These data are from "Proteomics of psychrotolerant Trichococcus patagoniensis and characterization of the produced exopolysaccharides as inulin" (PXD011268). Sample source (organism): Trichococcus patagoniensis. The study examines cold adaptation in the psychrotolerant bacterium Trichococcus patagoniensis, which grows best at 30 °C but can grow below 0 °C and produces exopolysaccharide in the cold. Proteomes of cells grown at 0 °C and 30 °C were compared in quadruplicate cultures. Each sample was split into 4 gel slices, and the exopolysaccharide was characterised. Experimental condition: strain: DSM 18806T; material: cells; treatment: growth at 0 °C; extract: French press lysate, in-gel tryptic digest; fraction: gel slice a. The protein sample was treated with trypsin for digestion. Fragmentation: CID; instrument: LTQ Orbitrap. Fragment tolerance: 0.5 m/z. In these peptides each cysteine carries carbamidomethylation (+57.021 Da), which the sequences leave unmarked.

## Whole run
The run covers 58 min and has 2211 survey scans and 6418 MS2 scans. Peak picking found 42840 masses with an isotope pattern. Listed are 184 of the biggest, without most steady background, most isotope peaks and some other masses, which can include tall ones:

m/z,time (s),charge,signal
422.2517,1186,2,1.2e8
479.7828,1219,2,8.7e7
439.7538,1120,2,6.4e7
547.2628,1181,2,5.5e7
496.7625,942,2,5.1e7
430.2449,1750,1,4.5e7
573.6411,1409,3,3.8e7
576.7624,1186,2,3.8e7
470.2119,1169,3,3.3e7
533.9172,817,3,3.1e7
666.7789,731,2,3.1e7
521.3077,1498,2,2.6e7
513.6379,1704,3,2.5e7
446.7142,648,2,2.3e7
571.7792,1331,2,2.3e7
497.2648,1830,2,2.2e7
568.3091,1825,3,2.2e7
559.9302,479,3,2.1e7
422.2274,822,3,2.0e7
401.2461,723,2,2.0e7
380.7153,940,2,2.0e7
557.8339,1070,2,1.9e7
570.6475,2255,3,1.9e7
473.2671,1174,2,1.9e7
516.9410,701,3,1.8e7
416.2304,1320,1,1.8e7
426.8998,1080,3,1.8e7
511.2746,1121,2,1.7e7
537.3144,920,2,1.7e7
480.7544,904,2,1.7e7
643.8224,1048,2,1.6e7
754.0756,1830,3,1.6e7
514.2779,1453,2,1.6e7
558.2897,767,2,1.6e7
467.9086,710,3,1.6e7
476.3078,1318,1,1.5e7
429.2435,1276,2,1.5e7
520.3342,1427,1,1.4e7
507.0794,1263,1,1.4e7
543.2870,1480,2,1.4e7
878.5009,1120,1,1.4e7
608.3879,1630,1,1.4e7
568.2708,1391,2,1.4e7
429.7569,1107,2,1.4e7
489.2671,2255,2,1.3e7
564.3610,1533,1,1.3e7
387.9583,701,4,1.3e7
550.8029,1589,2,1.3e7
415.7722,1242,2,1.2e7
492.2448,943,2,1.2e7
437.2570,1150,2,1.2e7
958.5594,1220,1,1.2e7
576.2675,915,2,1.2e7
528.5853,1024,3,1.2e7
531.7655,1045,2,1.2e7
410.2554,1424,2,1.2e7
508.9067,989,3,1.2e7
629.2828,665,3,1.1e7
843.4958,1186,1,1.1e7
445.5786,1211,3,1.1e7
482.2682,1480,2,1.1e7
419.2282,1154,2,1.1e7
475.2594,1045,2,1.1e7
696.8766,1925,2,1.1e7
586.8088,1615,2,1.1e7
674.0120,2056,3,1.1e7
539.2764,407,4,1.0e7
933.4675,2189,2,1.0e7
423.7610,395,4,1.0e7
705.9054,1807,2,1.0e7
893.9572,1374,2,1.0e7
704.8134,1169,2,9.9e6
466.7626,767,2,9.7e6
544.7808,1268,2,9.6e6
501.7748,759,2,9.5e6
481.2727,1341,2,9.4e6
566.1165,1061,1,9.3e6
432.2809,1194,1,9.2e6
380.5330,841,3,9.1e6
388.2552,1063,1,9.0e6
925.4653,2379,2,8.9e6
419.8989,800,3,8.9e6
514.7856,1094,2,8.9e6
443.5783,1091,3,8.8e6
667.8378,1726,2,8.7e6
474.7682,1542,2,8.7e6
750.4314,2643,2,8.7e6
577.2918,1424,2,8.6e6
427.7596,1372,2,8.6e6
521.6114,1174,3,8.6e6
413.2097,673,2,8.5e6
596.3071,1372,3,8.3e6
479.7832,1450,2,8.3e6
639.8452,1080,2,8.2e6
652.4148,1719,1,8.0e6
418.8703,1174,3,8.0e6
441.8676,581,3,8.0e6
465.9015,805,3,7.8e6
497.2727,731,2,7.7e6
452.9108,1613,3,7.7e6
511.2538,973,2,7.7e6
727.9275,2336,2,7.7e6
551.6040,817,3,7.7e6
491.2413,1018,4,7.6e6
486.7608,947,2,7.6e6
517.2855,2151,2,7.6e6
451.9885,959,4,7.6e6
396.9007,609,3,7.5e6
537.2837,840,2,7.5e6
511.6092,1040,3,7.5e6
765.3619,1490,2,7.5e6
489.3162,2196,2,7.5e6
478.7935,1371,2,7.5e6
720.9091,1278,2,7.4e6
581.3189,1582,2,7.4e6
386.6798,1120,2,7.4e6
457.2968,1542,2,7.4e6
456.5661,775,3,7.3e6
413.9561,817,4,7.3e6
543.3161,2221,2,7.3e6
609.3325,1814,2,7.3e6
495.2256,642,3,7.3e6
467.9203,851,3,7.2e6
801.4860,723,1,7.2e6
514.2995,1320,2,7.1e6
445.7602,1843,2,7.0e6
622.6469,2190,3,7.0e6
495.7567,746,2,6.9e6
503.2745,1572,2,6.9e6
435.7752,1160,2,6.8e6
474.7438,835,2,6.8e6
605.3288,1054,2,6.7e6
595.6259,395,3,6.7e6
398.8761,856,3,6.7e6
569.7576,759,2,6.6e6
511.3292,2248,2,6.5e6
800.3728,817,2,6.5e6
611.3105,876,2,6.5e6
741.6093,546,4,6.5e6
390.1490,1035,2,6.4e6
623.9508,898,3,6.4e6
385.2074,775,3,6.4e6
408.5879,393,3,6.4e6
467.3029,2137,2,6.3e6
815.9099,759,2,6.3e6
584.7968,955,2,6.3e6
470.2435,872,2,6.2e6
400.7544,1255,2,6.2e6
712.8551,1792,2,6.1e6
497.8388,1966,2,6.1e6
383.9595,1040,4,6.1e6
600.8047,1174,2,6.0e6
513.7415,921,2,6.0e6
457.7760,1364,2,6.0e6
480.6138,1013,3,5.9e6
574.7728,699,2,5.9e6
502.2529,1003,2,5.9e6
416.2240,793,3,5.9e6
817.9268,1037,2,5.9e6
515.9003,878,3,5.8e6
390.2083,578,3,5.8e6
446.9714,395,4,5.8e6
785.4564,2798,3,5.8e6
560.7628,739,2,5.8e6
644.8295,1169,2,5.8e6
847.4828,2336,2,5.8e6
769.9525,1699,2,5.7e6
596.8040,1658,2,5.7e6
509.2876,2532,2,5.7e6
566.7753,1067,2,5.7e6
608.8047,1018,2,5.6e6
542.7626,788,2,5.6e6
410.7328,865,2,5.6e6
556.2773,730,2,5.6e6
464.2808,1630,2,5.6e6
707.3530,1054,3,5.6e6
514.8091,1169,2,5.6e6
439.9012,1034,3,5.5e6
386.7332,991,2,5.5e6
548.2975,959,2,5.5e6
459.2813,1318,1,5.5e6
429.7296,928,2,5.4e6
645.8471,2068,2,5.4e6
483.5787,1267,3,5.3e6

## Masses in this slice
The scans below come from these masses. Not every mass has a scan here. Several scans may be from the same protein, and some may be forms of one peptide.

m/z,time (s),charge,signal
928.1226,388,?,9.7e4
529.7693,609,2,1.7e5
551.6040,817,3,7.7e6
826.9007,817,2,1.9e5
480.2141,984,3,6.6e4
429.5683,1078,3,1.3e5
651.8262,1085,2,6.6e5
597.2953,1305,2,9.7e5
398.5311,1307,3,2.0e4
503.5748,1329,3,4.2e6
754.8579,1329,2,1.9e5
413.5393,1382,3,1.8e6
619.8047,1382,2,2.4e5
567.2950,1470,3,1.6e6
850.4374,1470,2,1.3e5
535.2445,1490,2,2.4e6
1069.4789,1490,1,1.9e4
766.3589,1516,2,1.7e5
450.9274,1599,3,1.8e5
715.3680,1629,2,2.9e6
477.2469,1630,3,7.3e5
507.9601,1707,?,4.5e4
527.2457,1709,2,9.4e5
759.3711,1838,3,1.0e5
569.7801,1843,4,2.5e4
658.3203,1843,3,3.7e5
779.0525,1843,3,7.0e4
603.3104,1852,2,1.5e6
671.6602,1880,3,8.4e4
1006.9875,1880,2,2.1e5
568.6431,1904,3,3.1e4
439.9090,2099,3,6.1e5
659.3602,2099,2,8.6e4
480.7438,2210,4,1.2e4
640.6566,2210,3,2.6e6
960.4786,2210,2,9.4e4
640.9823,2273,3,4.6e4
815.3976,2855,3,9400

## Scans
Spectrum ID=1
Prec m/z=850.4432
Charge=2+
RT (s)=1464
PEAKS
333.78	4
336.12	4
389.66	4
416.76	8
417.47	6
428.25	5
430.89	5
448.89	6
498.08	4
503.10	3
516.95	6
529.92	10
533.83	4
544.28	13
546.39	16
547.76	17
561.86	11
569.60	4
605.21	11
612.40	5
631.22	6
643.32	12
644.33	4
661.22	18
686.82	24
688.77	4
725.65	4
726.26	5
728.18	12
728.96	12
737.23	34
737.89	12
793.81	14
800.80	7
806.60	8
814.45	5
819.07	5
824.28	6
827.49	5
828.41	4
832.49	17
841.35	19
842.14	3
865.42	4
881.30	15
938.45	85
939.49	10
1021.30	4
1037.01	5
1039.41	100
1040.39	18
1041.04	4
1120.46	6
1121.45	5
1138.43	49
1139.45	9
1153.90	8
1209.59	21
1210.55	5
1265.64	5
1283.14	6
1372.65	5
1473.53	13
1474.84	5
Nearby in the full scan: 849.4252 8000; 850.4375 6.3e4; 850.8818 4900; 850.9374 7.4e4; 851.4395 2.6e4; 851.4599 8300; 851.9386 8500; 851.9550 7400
Putative IDs:
- ILTYAVTGGYDEKNR [99%]
What each peak is:
y_9: 1039.41
y_8: 938.45
y_10: 1138.43
y_13^2: 737.23
y_12^2: 686.82
y_11: 1209.59
prec-H2O^2: 841.35
y_5 or b_6: 661.22
y_9+i: 1040.39
y_4: 546.39
y_7: 881.30
y_14^2: 793.81
b_5-H2O: 544.28
y_13: 1473.53
b_6-H2O: 643.32
y_11^2: 605.21
y_8+i: 939.49
y_10+i: 1139.45
y_6: 824.28
y_10-H2O: 1120.46
y_11+i: 1210.55
b_12-H2O: 1265.64
y_12: 1372.65
b_6-H2O+i: 644.33

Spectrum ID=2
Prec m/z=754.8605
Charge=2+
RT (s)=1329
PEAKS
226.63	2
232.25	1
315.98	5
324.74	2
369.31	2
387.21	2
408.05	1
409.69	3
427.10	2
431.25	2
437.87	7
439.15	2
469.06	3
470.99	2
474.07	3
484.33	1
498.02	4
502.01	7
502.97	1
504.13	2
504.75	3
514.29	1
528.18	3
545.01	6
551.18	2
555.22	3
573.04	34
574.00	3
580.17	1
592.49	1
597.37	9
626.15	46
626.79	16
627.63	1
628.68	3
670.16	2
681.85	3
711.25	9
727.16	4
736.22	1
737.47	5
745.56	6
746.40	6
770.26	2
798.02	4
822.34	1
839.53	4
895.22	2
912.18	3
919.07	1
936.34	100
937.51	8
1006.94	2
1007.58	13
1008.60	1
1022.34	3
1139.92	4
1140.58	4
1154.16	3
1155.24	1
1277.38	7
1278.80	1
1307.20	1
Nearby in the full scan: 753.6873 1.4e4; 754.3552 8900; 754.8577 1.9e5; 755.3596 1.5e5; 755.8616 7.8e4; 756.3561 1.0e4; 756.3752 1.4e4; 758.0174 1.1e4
Putative IDs:
- AGEPFAPGANPMHGR [99%]
What each peak is:
y_9: 936.34
y_12^2: 626.15
b_6: 573.04
y_10: 1007.58
y_6: 711.25
y_5: 597.37
y_9+i: 937.51
b_13: 1277.38
b_5: 502.01
b_8: 727.16
b_12: 1140.58
b_6-H2O: 555.22
b_6+i: 574.00
b_10: 912.18
a_5: 474.07
y_3: 369.31
y_10^2: 504.13
a_9: 770.26
b_5+i: 502.97
y_10+i: 1008.60

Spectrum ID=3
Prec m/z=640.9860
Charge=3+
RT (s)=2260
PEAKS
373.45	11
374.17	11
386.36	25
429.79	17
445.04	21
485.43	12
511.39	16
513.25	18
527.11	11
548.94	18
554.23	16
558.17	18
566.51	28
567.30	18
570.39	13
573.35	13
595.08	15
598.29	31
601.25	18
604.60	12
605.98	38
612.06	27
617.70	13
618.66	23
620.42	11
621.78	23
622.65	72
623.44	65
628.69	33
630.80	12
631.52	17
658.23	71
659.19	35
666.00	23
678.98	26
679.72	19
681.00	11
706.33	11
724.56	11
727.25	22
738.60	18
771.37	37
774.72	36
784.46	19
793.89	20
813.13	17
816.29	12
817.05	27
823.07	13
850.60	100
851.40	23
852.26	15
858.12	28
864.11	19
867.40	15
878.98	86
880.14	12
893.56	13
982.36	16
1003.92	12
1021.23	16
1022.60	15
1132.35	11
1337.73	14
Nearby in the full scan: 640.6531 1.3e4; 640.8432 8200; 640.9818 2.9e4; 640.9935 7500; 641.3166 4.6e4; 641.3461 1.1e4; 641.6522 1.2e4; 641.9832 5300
Putative IDs:
- YGNNDDRADQ[Deamidated]IGIDLLK [55%]
- YGNNDDRADQIGIDLLK isolated at M+1 [15%]
- YGNN[Deamidated]DDRADQIGIDLLK [15%]
- YGN[Deamidated]NDDRADQIGIDLLK [5%]
What each peak is (first sequence):
y_15^2: 850.60
b_16-H2O^2 or y_16^2: 878.98
y_6: 658.23
y_7: 771.37
b_14^2: 774.72
y_6+i: 659.19
b_6: 678.98
y_7^2: 386.36
y_11^2: 621.78
y_14^2: 793.89
y_12^2: 679.72
y_5: 601.25
b_9^2: 511.39
b_9: 1021.23
b_10-H2O: 1132.35

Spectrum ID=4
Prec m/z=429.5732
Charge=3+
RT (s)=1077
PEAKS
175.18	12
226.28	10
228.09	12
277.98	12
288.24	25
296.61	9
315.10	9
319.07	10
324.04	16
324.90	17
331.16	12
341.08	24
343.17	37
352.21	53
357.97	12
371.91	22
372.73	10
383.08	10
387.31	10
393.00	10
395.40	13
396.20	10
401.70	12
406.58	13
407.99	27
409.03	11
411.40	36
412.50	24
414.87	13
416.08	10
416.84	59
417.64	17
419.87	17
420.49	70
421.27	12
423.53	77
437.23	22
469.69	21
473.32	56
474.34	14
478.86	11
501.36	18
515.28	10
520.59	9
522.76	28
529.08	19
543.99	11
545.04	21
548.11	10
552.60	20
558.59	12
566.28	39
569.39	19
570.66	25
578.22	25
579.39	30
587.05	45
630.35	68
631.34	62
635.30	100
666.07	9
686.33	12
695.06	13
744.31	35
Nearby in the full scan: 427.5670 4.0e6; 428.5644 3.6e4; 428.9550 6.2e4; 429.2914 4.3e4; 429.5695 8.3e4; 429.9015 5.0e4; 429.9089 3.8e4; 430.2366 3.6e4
Putative IDs:
- QNVLEEKDIAK [99%]
What each peak is:
prec-H2O^3: 423.53
y_7^2: 416.84
y_8^2: 473.32
y_6^2: 352.21
y_9^2: 522.76
b_4-H2O: 437.23
y_3: 331.16
b_8^2: 478.86

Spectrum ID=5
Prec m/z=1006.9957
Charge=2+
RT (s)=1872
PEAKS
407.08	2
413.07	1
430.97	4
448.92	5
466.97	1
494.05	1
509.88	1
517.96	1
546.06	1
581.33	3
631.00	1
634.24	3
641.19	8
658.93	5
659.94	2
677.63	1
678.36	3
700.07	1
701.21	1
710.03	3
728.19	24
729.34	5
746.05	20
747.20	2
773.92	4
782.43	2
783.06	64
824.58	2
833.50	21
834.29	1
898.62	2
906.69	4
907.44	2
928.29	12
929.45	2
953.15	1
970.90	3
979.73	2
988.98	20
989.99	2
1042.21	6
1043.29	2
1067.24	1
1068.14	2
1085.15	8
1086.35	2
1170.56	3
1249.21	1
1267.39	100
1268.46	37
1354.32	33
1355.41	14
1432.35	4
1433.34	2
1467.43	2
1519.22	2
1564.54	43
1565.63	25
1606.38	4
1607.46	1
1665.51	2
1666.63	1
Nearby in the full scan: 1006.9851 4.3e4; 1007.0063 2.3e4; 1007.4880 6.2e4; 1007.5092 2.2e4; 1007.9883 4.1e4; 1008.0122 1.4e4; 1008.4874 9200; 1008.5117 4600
Putative IDs:
- EAFTPLSPGANPSYSSPYK [99%]
What each peak is:
y_12: 1267.39
y_15^2: 783.06
y_15: 1564.54
y_12+i: 1268.46
y_13: 1354.32
y_15+i: 1565.63
b_7-H2O: 728.19
y_16^2: 833.50
b_7: 746.05
y_13+i: 1355.41
y_8: 928.29
b_11: 1085.15
b_6-H2O: 641.19
y_9: 1042.21
b_4: 448.92
b_6: 658.93
b_7-H2O+i: 729.34
y_17^2: 906.69
b_16: 1606.38
b_4-H2O: 430.97
b_14: 1432.35
y_12^2: 634.24
y_8+i: 929.45
b_15: 1519.22
b_7+i: 747.20
y_9+i: 1043.29
b_11+i: 1086.35
b_6+i: 659.94
b_14+i: 1433.34
b_16+i: 1607.46

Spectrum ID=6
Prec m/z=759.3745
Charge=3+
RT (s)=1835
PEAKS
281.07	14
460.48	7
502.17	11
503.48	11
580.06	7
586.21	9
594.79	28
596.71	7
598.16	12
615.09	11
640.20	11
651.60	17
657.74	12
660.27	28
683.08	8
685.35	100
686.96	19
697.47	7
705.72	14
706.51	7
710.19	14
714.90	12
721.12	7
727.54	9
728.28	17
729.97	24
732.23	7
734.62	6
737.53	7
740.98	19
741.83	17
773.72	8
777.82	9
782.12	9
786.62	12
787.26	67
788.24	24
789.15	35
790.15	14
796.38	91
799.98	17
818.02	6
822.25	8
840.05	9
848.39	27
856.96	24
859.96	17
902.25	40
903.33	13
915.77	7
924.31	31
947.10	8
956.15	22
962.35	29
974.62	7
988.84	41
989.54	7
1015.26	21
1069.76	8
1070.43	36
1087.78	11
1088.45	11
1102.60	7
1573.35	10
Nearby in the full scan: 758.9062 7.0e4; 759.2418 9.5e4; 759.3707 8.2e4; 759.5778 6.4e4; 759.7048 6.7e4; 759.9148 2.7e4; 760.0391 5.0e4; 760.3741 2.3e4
Putative IDs:
- EGLEEM[Oxidation]LRNPENYPQATIR [99%]
What each peak is:
y_6: 685.35
b_13^2: 796.38
b_13-H2O^2: 787.26
y_16^2: 988.84
b_9-H2O: 1070.43
y_15^2: 924.31
y_8: 962.35
y_10^2: 594.79
y_7: 848.39
y_12^2: 729.97
y_11^2: 651.60
y_14^2: 859.96
b_12-H2O^2: 705.72
b_12^2: 714.90
b_11^2: 657.74
y_13^2: 786.62
b_9: 1088.45
b_8: 974.62
y_17^3: 697.47
y_4: 460.48

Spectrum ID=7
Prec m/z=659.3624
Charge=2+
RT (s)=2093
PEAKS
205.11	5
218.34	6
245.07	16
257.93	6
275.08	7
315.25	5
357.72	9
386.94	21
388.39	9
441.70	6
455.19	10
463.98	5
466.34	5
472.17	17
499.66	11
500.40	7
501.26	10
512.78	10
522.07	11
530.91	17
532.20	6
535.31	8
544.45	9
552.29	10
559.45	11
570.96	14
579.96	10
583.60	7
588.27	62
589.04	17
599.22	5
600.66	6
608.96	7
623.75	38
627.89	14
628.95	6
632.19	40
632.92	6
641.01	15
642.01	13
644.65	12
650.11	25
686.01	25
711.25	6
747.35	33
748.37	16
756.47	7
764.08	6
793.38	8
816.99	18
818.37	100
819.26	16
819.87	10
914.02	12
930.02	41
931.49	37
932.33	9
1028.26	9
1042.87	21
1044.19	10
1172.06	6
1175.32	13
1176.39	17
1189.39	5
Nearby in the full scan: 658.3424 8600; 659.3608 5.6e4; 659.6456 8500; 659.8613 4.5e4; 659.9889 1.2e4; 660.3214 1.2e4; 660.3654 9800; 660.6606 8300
Putative IDs:
- AADEIADMLIKK [99%]
What each peak is:
y_7: 818.37
y_10^2: 588.27
b_9: 930.02
y_5: 632.19
y_11^2: 623.75
y_8: 931.49
y_6: 747.35
prec-H2O^2: 650.11
b_7: 686.01
b_4: 386.94
b_8: 816.99
y_9^2: 530.91
y_6+i: 748.37
y_7+i: 819.26
b_6: 570.96
y_10: 1175.32
y_4: 501.26
y_8+i: 932.33
y_2: 275.08
y_8^2: 466.34

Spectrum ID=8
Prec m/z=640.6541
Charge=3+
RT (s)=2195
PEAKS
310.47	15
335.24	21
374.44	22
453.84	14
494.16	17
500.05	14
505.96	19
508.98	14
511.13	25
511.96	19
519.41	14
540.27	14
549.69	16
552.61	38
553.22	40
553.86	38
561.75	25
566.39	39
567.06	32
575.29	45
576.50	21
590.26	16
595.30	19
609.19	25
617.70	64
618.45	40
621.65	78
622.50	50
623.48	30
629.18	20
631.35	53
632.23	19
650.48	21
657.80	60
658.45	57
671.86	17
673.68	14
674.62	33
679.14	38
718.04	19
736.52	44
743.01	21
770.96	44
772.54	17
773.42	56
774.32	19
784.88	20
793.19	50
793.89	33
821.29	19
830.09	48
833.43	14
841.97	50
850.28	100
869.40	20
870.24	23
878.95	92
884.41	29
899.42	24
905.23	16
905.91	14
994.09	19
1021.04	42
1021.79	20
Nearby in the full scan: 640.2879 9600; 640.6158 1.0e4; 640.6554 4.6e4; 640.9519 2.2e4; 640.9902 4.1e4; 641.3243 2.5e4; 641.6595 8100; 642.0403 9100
Putative IDs:
- YGNNDDRADQIGIDLLK [99%]
What each peak is:
y_15^2: 850.28
y_16^2: 878.95
y_11^2: 621.65
y_6: 658.45
y_14^2: 793.19
b_10^2: 575.29
y_13^2: 736.52
b_6 or y_12^2: 679.14
b_9^2: 511.13
y_8: 899.42
b_3: 335.24
b_8^2: 453.84

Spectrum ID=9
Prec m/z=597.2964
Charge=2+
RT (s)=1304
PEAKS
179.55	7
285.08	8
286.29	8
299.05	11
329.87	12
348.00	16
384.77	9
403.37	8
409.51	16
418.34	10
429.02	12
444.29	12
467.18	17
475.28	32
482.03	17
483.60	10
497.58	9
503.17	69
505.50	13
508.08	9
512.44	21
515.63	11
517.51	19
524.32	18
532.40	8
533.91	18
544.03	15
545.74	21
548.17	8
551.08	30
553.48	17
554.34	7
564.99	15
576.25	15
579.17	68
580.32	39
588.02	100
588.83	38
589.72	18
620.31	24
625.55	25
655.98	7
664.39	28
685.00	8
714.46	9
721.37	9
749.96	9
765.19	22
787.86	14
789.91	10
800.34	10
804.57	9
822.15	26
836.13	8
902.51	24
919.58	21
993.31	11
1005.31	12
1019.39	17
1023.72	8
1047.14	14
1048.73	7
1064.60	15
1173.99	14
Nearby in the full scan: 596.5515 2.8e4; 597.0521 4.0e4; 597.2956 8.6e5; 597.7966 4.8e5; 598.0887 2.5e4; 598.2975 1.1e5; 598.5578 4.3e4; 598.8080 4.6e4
Putative IDs:
- GINSGDFEVQK [99%]
What each peak is:
prec-H2O^2: 588.02
y_4: 503.17
y_7: 822.15
y_6: 765.19
b_6: 544.03
y_9-H2O: 1005.31
b_5: 429.02
b_3: 285.08

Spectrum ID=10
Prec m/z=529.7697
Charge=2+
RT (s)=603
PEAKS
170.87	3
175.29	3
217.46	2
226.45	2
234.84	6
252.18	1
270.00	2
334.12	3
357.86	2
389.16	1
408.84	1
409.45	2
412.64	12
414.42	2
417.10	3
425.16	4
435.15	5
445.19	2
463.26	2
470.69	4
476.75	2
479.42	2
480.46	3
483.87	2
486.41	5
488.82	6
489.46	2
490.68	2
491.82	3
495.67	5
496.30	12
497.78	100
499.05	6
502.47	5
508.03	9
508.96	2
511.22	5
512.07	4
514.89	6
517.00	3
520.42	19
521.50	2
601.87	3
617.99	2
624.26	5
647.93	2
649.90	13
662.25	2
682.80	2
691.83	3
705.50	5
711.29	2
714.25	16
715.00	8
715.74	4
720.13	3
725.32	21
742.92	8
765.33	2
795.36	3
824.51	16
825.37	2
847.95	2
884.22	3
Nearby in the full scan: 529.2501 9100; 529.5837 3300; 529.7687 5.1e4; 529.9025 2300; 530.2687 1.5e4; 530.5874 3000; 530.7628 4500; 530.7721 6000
Putative IDs:
- SM[Oxidation]VTKSSFR [99%]
What each peak is:
y_6: 725.32
prec-H2O^2: 520.42
y_7: 824.51
y_4: 496.30
y_7^2: 412.64
b_4: 435.15
y_5: 624.26
b_8: 884.22
b_4-H2O: 417.10
b_3: 334.12
y_7+i: 825.37

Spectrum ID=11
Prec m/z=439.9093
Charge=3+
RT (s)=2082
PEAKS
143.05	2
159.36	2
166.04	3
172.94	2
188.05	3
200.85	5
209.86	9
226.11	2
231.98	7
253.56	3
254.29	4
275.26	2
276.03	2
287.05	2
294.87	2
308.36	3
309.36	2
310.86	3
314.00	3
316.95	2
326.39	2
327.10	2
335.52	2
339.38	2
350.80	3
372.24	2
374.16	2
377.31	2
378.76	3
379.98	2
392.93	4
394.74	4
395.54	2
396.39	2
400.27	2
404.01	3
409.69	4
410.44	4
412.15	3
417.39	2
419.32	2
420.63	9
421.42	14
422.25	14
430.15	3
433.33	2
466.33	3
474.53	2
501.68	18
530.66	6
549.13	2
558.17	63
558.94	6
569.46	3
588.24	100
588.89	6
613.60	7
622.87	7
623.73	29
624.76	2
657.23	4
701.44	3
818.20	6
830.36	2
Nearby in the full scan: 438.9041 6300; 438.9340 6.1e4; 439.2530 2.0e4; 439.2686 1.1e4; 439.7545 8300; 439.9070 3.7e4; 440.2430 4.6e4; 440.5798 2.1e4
Same neutral mass as scan 7, in a different charge state and at about the same time. Recurring here: scan 7's y_2, y_4, y_10^2 and y_11^2.
Putative IDs:
- AADEIADMLIKK [99%]
What each peak is:
y_10^2: 588.24
y_11^2: 623.73
y_4: 501.68
b_2: 143.05
y_2: 275.26

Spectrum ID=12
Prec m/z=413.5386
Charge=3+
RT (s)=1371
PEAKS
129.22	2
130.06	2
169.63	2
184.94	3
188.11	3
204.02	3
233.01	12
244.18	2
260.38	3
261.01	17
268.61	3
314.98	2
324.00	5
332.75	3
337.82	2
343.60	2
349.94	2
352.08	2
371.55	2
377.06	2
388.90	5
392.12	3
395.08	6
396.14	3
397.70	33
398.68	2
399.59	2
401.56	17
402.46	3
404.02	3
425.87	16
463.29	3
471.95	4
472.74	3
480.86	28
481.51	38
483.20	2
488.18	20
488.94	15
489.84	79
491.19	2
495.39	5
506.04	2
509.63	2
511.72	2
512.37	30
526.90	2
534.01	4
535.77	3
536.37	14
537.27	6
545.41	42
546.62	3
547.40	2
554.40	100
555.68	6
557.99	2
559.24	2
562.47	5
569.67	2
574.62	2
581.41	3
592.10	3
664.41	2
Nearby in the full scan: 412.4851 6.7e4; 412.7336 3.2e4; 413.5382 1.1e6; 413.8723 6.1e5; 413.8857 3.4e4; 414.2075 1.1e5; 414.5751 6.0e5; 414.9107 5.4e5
Putative IDs:
- MEQWQGFKGK [99%]
What each peak is:
y_9^2: 554.40
y_8^2: 489.84
y_9-H2O^2: 545.41
b_2: 261.01
y_7^2: 425.87
y_5: 536.37
a_2: 233.01
y_5+i: 537.27
y_6^2: 332.75
y_5^2: 268.61
y_2: 204.02

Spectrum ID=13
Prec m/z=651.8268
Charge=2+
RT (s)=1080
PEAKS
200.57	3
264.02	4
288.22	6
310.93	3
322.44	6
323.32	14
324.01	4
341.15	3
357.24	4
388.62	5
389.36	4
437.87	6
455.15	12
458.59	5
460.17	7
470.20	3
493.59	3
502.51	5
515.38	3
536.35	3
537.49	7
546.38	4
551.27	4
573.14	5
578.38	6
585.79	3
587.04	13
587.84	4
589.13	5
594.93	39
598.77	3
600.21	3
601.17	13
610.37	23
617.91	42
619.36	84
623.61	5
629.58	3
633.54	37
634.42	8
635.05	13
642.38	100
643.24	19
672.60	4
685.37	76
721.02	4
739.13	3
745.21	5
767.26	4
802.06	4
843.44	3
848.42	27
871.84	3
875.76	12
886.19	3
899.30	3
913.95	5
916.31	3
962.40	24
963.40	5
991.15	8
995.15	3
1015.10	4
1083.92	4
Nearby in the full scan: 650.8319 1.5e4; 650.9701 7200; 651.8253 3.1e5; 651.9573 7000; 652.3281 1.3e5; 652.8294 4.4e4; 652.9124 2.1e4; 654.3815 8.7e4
Against scan 6, this peptide measures about 973.46 Da lighter. Recurring here: scan 6's y_4, y_6, y_7, y_8 and y_10^2.
Putative IDs:
- NPENYPQATIR [99%]
What each peak is:
prec-H2O^2: 642.38
y_6: 685.37
y_10^2: 594.93
y_7: 848.42
y_8: 962.40
b_3-H2O: 323.32
b_5-NH3: 601.17
b_4: 455.15
y_4: 460.17
y_2: 288.22
y_8+i: 963.40
b_3-NH3: 324.01
y_3: 389.36
b_5-H2O: 600.21
b_7: 843.44
b_3: 341.15

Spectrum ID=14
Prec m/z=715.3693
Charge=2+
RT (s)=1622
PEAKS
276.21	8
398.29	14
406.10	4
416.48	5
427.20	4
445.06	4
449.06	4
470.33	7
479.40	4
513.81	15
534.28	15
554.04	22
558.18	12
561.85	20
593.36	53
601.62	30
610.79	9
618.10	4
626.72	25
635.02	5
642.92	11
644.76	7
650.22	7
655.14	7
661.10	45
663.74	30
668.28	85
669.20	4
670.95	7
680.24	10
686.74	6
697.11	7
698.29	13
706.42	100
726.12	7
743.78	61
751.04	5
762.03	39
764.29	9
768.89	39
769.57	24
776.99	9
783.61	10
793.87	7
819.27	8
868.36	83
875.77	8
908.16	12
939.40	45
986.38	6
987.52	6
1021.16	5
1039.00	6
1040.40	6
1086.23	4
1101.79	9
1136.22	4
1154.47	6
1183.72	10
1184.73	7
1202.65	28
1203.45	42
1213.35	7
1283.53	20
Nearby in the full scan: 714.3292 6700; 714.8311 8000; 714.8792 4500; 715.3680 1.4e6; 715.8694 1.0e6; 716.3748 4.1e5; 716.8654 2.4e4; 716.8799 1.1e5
Against scan 1, this peptide measures about 270.15 Da lighter. Shifted by that mass: scan 1's y_4 to 276.21 (y_2 here), y_6 to 554.04 (y_4 here), y_8 to 668.28 (y_6 here), y_10 to 868.36 (y_8 here), y_11 to 939.40 (y_9 here).
Putative IDs:
- ILTYAVTGGYDEK [99%]
What each peak is:
prec-H2O^2: 706.42
y_6: 668.28
y_8: 868.36
y_9: 939.40
b_6: 661.10
y_11: 1203.45
y_4: 554.04
b_12: 1283.53
a_5: 534.28
y_2: 276.21
b_8: 819.27
y_6-H2O: 650.22
y_9^2: 470.33
b_11: 1154.47
y_6+i: 669.20

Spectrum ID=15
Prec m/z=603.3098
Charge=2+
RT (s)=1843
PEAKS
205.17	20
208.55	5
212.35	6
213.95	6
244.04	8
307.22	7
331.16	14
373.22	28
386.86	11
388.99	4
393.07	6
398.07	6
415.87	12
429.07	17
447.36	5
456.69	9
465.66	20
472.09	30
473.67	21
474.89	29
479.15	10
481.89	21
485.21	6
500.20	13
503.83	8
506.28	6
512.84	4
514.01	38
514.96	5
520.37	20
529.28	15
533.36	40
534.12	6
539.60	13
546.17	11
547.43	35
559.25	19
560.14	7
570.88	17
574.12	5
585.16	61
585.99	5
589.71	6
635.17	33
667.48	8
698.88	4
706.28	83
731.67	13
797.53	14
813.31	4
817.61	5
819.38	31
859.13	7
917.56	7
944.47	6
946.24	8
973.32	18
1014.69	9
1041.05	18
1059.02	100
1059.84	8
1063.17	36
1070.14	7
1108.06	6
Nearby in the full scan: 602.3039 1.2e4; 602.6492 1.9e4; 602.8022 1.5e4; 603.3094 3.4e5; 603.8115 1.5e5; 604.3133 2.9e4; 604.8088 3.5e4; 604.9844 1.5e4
Against scan 7, the neutral mass is about 112.11 Da lighter. The peaks in common include scan 7's b_4. Moved by the same mass, divided by the ion's charge: that scan's y_5 to 520.37 (y_4 here), y_6 to 635.17 (y_5 here), y_7 to 706.28 (y_6 here), y_8 to 819.38 (y_7 here), y_9^2 to 474.89 (y_8^2 here).
Putative IDs:
- AADEIADM[Oxidation]LIK [99%]
What each peak is:
y_6: 706.28
y_9: 1063.17
y_5: 635.17
y_7: 819.38
y_8^2: 474.89
y_3: 373.22
y_4: 520.37
b_5: 500.20
b_4: 386.86
b_9: 946.24

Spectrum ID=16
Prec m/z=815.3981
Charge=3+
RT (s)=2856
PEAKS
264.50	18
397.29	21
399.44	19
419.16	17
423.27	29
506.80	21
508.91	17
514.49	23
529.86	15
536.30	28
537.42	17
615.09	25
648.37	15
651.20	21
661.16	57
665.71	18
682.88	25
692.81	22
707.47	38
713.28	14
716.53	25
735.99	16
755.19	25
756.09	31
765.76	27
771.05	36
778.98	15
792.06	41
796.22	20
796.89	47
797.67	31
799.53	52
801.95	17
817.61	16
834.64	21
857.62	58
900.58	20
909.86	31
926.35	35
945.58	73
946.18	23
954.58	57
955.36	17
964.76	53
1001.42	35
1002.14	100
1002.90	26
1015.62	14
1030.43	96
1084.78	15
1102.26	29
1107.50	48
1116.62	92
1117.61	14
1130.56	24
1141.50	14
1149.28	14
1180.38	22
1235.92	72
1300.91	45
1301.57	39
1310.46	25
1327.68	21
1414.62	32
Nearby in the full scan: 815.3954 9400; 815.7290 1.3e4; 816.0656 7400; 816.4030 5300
Putative IDs:
- VIDGLEPITAEYLDYDTLM[Oxidation]EK [90%]
What each peak is:
y_8: 1030.43
y_19^2: 1116.62
b_12: 1301.57
b_13: 1414.62
y_15^2: 909.86
y_3: 423.27
y_4: 536.30
b_14^2: 765.76
b_17-H2O^2: 946.18
b_12^2: 651.20
y_15-H2O^2: 900.58

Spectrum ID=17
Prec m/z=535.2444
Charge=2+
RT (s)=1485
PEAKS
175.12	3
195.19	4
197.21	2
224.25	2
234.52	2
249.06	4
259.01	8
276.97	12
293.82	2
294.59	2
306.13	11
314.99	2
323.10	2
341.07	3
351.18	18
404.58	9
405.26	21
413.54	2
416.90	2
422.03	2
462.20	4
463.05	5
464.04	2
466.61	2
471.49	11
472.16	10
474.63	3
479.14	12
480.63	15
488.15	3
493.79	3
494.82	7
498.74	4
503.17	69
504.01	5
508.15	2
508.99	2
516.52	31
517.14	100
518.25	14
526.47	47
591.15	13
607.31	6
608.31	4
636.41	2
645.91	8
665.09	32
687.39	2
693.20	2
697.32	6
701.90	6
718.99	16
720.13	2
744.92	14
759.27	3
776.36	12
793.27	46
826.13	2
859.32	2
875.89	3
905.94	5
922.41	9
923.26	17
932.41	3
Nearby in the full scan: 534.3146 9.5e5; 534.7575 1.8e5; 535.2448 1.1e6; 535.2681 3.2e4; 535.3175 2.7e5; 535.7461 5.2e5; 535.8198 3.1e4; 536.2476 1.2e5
Putative IDs:
- M[Oxidation]EQWQGFK [99%]
What each peak is:
prec-H2O^2: 526.47
y_6: 793.27
y_5: 665.09
b_3: 405.26
y_3: 351.18
b_7: 923.26
b_5: 718.99
b_4: 591.15
y_4: 479.14
b_6 or y_6-NH3: 776.36
b_2: 276.97
y_7: 922.41
b_2-H2O: 259.01
a_2: 249.06
b_6-NH3: 759.27
b_5+i: 720.13

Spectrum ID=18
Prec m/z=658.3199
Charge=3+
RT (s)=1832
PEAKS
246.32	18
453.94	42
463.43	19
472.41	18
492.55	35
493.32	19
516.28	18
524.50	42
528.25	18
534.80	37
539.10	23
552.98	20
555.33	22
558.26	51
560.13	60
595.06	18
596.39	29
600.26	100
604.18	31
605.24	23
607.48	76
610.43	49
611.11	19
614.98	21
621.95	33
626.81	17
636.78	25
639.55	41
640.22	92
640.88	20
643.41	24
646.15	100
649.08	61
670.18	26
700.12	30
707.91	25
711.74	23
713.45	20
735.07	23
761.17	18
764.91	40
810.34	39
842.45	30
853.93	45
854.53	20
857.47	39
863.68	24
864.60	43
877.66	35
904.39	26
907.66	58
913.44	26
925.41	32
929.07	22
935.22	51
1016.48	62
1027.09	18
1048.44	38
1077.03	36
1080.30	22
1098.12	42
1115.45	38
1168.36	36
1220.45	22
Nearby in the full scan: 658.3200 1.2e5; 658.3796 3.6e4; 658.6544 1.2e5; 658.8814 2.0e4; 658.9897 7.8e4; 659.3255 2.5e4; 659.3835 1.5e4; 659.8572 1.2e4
Putative IDs:
- MM[Dioxidation]ATGIAGIGLATDSM[Oxidation]SAVK [15%]
- M[Dioxidation]MATGIAGIGLATDSM[Oxidation]SAVK [10%]
Same sequence; the site is what is uncertain.
What each peak is (first sequence):
b_12^2: 560.13
b_10: 935.22
b_18^2: 864.60
b_11^2: 524.50
b_11: 1048.44
y_9: 925.41
y_7-H2O: 735.07
y_11-H2O^2: 539.10
b_15^2: 711.74
b_13: 1220.45
b_13^2: 611.11

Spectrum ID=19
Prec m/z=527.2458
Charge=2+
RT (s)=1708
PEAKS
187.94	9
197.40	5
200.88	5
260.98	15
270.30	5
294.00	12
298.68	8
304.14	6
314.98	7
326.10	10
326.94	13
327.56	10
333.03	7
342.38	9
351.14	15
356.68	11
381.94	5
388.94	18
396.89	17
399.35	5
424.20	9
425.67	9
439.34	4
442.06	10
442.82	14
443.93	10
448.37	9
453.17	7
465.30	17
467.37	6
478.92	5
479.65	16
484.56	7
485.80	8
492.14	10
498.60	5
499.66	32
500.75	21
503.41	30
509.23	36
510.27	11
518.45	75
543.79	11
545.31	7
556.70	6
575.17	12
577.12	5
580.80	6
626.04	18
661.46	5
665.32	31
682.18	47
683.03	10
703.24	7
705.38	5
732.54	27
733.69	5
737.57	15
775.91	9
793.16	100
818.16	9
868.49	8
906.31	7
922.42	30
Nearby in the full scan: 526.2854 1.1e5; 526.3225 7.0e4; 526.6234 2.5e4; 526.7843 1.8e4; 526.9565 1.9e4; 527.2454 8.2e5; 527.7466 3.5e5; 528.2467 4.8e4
Relative to scan 17, the neutral mass is about 16.00 Da lighter. Shared peaks include that scan's y_3, y_5, y_6 and y_7. Shifted by that mass: that scan's b_2 to 260.98, b_3 to 388.94, b_4 to 575.17, b_5 to 703.24.
Putative IDs:
- MEQWQGFK [99%]
What each peak is:
y_6: 793.16
prec-H2O^2: 518.45
y_5: 665.32
y_7: 922.42
b_3: 388.94
b_2: 260.98
y_3: 351.14
b_4: 575.17
y_2: 294.00
b_5: 703.24

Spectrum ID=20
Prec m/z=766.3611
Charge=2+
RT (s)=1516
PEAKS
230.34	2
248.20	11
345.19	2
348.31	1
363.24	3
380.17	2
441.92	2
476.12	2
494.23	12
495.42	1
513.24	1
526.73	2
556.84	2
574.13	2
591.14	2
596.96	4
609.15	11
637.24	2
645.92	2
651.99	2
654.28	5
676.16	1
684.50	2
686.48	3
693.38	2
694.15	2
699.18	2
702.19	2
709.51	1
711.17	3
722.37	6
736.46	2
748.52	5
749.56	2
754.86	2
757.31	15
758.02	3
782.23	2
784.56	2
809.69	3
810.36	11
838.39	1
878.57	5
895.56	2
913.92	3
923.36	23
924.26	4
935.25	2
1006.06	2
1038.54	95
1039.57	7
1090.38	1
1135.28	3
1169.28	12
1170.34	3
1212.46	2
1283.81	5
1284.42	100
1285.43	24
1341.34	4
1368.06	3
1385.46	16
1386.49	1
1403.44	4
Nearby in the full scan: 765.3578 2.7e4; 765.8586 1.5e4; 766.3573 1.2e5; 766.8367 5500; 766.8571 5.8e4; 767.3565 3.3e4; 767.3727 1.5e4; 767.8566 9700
Putative IDs:
- [Gln->pyro-Glu]-QEREAGGVLDMDTK [99%]
What each peak is:
b_12: 1284.42
b_10: 1038.54
b_12+i: 1285.43
b_9: 923.36
b_13: 1385.46
prec-H2O^2: 757.31
b_11: 1169.28
y_4: 494.23
y_5: 609.15
b_8: 810.36
y_2: 248.20
b_10+i: 1039.57
y_6: 722.37
y_8: 878.57
b_6: 654.28
b_9+i: 924.26
b_11+i: 1170.34
b_7: 711.17
y_3: 363.24
y_9: 935.25
y_3-H2O: 345.19
y_4-H2O: 476.12
b_13+i: 1386.49
y_4+i: 495.42

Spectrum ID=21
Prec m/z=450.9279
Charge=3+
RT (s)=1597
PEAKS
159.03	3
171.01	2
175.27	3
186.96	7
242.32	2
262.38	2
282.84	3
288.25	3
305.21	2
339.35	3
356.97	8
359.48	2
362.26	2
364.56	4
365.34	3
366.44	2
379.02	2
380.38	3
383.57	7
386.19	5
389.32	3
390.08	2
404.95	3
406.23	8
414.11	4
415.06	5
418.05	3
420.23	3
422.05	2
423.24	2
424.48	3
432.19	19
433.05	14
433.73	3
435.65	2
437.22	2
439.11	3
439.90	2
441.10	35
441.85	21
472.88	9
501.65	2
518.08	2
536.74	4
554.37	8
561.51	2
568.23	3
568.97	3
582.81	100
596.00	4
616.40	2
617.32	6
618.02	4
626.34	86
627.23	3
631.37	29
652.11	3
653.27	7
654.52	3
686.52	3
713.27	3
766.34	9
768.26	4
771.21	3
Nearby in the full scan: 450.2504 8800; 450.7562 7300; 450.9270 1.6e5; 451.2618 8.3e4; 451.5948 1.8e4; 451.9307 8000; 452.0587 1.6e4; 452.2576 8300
Putative IDs:
- VSGYALELAKATK [99%]
What each peak is:
y_11^2: 582.81
y_12^2: 626.34
y_6: 631.37
y_9^2: 472.88

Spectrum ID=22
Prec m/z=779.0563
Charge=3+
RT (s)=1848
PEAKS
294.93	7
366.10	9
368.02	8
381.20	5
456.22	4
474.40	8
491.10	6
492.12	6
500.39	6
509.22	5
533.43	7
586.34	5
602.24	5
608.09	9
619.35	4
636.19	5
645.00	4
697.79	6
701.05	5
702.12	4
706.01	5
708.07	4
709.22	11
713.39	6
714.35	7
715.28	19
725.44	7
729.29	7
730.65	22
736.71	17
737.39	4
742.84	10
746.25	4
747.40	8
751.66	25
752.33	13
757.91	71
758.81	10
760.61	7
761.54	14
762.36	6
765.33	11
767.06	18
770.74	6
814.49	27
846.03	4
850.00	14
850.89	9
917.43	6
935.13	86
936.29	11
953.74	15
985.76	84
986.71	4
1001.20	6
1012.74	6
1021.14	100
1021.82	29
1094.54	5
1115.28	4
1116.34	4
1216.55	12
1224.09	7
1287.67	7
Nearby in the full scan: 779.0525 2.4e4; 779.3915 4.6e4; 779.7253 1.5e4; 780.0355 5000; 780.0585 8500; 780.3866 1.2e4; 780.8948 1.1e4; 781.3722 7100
Putative IDs:
- M[Dioxidation]MATGIAGIGLATDSM[Oxidation]SAVKYAK [60%]
- MM[Dioxidation]ATGIAGIGLATDSM[Oxidation]SAVKYAK [30%]
Same sequence; the site is what is uncertain.
What each peak is (first sequence):
y_21^2: 1021.14
y_19^2: 935.13
y_20^2: 985.76
y_16^2: 814.49
y_17^2: 850.00
y_11: 1216.55
b_8: 765.33
b_3: 366.10
y_12: 1287.67
y_14^2: 729.29
b_2: 294.93
b_10-H2O: 917.43
y_3: 381.20
y_4: 509.22
y_13^2: 701.05

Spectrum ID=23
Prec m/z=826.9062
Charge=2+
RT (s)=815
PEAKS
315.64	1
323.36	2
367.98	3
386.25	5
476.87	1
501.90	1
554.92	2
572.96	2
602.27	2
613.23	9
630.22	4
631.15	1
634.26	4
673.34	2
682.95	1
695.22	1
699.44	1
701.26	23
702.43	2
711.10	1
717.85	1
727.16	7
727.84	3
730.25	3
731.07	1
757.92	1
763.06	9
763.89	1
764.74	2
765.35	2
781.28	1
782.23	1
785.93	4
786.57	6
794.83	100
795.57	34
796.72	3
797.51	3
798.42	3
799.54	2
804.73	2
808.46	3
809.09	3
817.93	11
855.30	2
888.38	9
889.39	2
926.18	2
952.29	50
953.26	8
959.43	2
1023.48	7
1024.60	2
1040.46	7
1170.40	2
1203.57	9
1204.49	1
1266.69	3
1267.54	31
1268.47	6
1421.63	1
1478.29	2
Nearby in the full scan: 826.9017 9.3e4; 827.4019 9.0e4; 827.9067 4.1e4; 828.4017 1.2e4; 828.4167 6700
Putative IDs:
- KAGEPFAPGANPM[Oxidation]HGR [99%]
What each peak is:
y_9: 952.29
y_12: 1267.54
b_7: 701.26
prec-H2O^2: 817.93
y_15^2: 763.06
y_5 or b_6-NH3: 613.23
y_9+i: 953.26
b_11: 1040.46
y_12+i: 1268.47
b_4: 386.25
b_6: 630.22
b_4-H2O: 367.98
b_13-H2O: 1266.69
y_11: 1170.40
b_7+i: 702.43
b_6+i: 631.15

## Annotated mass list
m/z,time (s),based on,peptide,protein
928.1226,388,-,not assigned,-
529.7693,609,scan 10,SM[Oxidation]VTKSSFR,Formate acetyltransferase (A0A2T5IKY9)
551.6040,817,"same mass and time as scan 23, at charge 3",KAGEPFAPGANPM[Oxidation]HGR,Formate acetyltransferase (A0A2T5IKY9)
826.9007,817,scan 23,KAGEPFAPGANPM[Oxidation]HGR,Formate acetyltransferase (A0A2T5IKY9)
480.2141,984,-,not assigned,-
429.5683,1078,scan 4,QNVLEEKDIAK,site-specific DNA-methyltransferase (adenine-specific) (A0A2T5IJE4)
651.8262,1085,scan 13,NPENYPQATIR,Formate acetyltransferase (A0A2T5IM95)
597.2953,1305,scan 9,GINSGDFEVQK,site-specific DNA-methyltransferase (adenine-specific) (A0A2T5IJE4)
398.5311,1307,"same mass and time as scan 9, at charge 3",GINSGDFEVQK,site-specific DNA-methyltransferase (adenine-specific) (A0A2T5IJE4)
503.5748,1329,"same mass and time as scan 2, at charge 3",AGEPFAPGANPMHGR,Formate acetyltransferase (A0A2T5IKY9)
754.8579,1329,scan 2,AGEPFAPGANPMHGR,Formate acetyltransferase (A0A2T5IKY9)
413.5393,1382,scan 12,MEQWQGFKGK,Formate acetyltransferase (A0A2T5IKY9)
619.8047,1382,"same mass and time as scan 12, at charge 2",MEQWQGFKGK,Formate acetyltransferase (A0A2T5IKY9)
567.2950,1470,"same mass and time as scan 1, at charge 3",ILTYAVTGGYDEKNR,Formate acetyltransferase (A0A2T5IM95)
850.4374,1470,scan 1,ILTYAVTGGYDEKNR,Formate acetyltransferase (A0A2T5IM95)
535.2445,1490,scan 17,M[Oxidation]EQWQGFK,Formate acetyltransferase (A0A2T5IKY9)
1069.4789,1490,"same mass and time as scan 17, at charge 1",M[Oxidation]EQWQGFK,Formate acetyltransferase (A0A2T5IKY9)
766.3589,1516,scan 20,[Gln->pyro-Glu]-QEREAGGVLDMDTK,Formate acetyltransferase (A0A2T5IKY9)
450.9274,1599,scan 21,VSGYALELAKATK,Formate acetyltransferase (A0A2T5IM95)
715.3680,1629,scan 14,ILTYAVTGGYDEK,Formate acetyltransferase (A0A2T5IM95)
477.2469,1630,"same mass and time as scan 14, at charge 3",ILTYAVTGGYDEK,Formate acetyltransferase (A0A2T5IM95)
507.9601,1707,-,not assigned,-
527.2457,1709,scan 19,MEQWQGFK,Formate acetyltransferase (A0A2T5IKY9)
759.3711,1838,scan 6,EGLEEM[Oxidation]LRNPENYPQATIR,Formate acetyltransferase (A0A2T5IM95)
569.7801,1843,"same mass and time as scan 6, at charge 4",EGLEEM[Oxidation]LRNPENYPQATIR,Formate acetyltransferase (A0A2T5IM95)
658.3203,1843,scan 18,MM[Dioxidation]ATGIAGIGLATDSM[Oxidation]SAVK (only a guess),"Formate acetyltransferase (A0A2T5IM95), if the peptide is right"
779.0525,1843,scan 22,M[Dioxidation]MATGIAGIGLATDSM[Oxidation]SAVKYAK (site uncertain),Formate acetyltransferase (A0A2T5IM95)
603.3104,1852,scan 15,AADEIADM[Oxidation]LIK,Formate acetyltransferase (A0A2T5IM95)
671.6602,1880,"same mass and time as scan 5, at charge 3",EAFTPLSPGANPSYSSPYK,Formate acetyltransferase (A0A2T5IM95)
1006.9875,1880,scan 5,EAFTPLSPGANPSYSSPYK,Formate acetyltransferase (A0A2T5IM95)
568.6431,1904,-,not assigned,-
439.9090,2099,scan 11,AADEIADMLIKK,Formate acetyltransferase (A0A2T5IM95)
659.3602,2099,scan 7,AADEIADMLIKK,Formate acetyltransferase (A0A2T5IM95)
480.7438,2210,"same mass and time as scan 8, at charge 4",YGNNDDRADQIGIDLLK,Formate acetyltransferase (A0A2T5IKY9)
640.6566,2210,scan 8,YGNNDDRADQIGIDLLK,Formate acetyltransferase (A0A2T5IKY9)
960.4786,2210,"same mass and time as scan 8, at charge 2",YGNNDDRADQIGIDLLK,Formate acetyltransferase (A0A2T5IKY9)
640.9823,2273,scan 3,YGNNDDRADQ[Deamidated]IGIDLLK (modification uncertain),Formate acetyltransferase (A0A2T5IKY9)
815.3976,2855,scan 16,VIDGLEPITAEYLDYDTLM[Oxidation]EK,Formate acetyltransferase (A0A2T5IM95)

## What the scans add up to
- Scans 1, 5, 6, 7, 11, 13, 14, 15, 16, 21 and 22: 10 peptides of Formate acetyltransferase (C8U37_10680, A0A2T5IM95). These scans cover residues 433-447, 450-470, 513-535, 565-576, 625-643 and 710-741 of its 756 residues. Scan 18 may belong here too.
- Scans 2, 3, 8, 10, 12, 17, 19, 20 and 23: 7 peptides of Formate acetyltransferase (C8U37_10827, A0A2T5IKY9). These scans cover residues 1-10, 56-69, 336-344, 554-570 and 612-627 of its 742 residues.
- Scans 4 and 9: 2 peptides of site-specific DNA-methyltransferase (adenine-specific) (C8U37_11131, A0A2T5IJE4). These scans cover residues 101-111 and 437-447 of its 858 residues.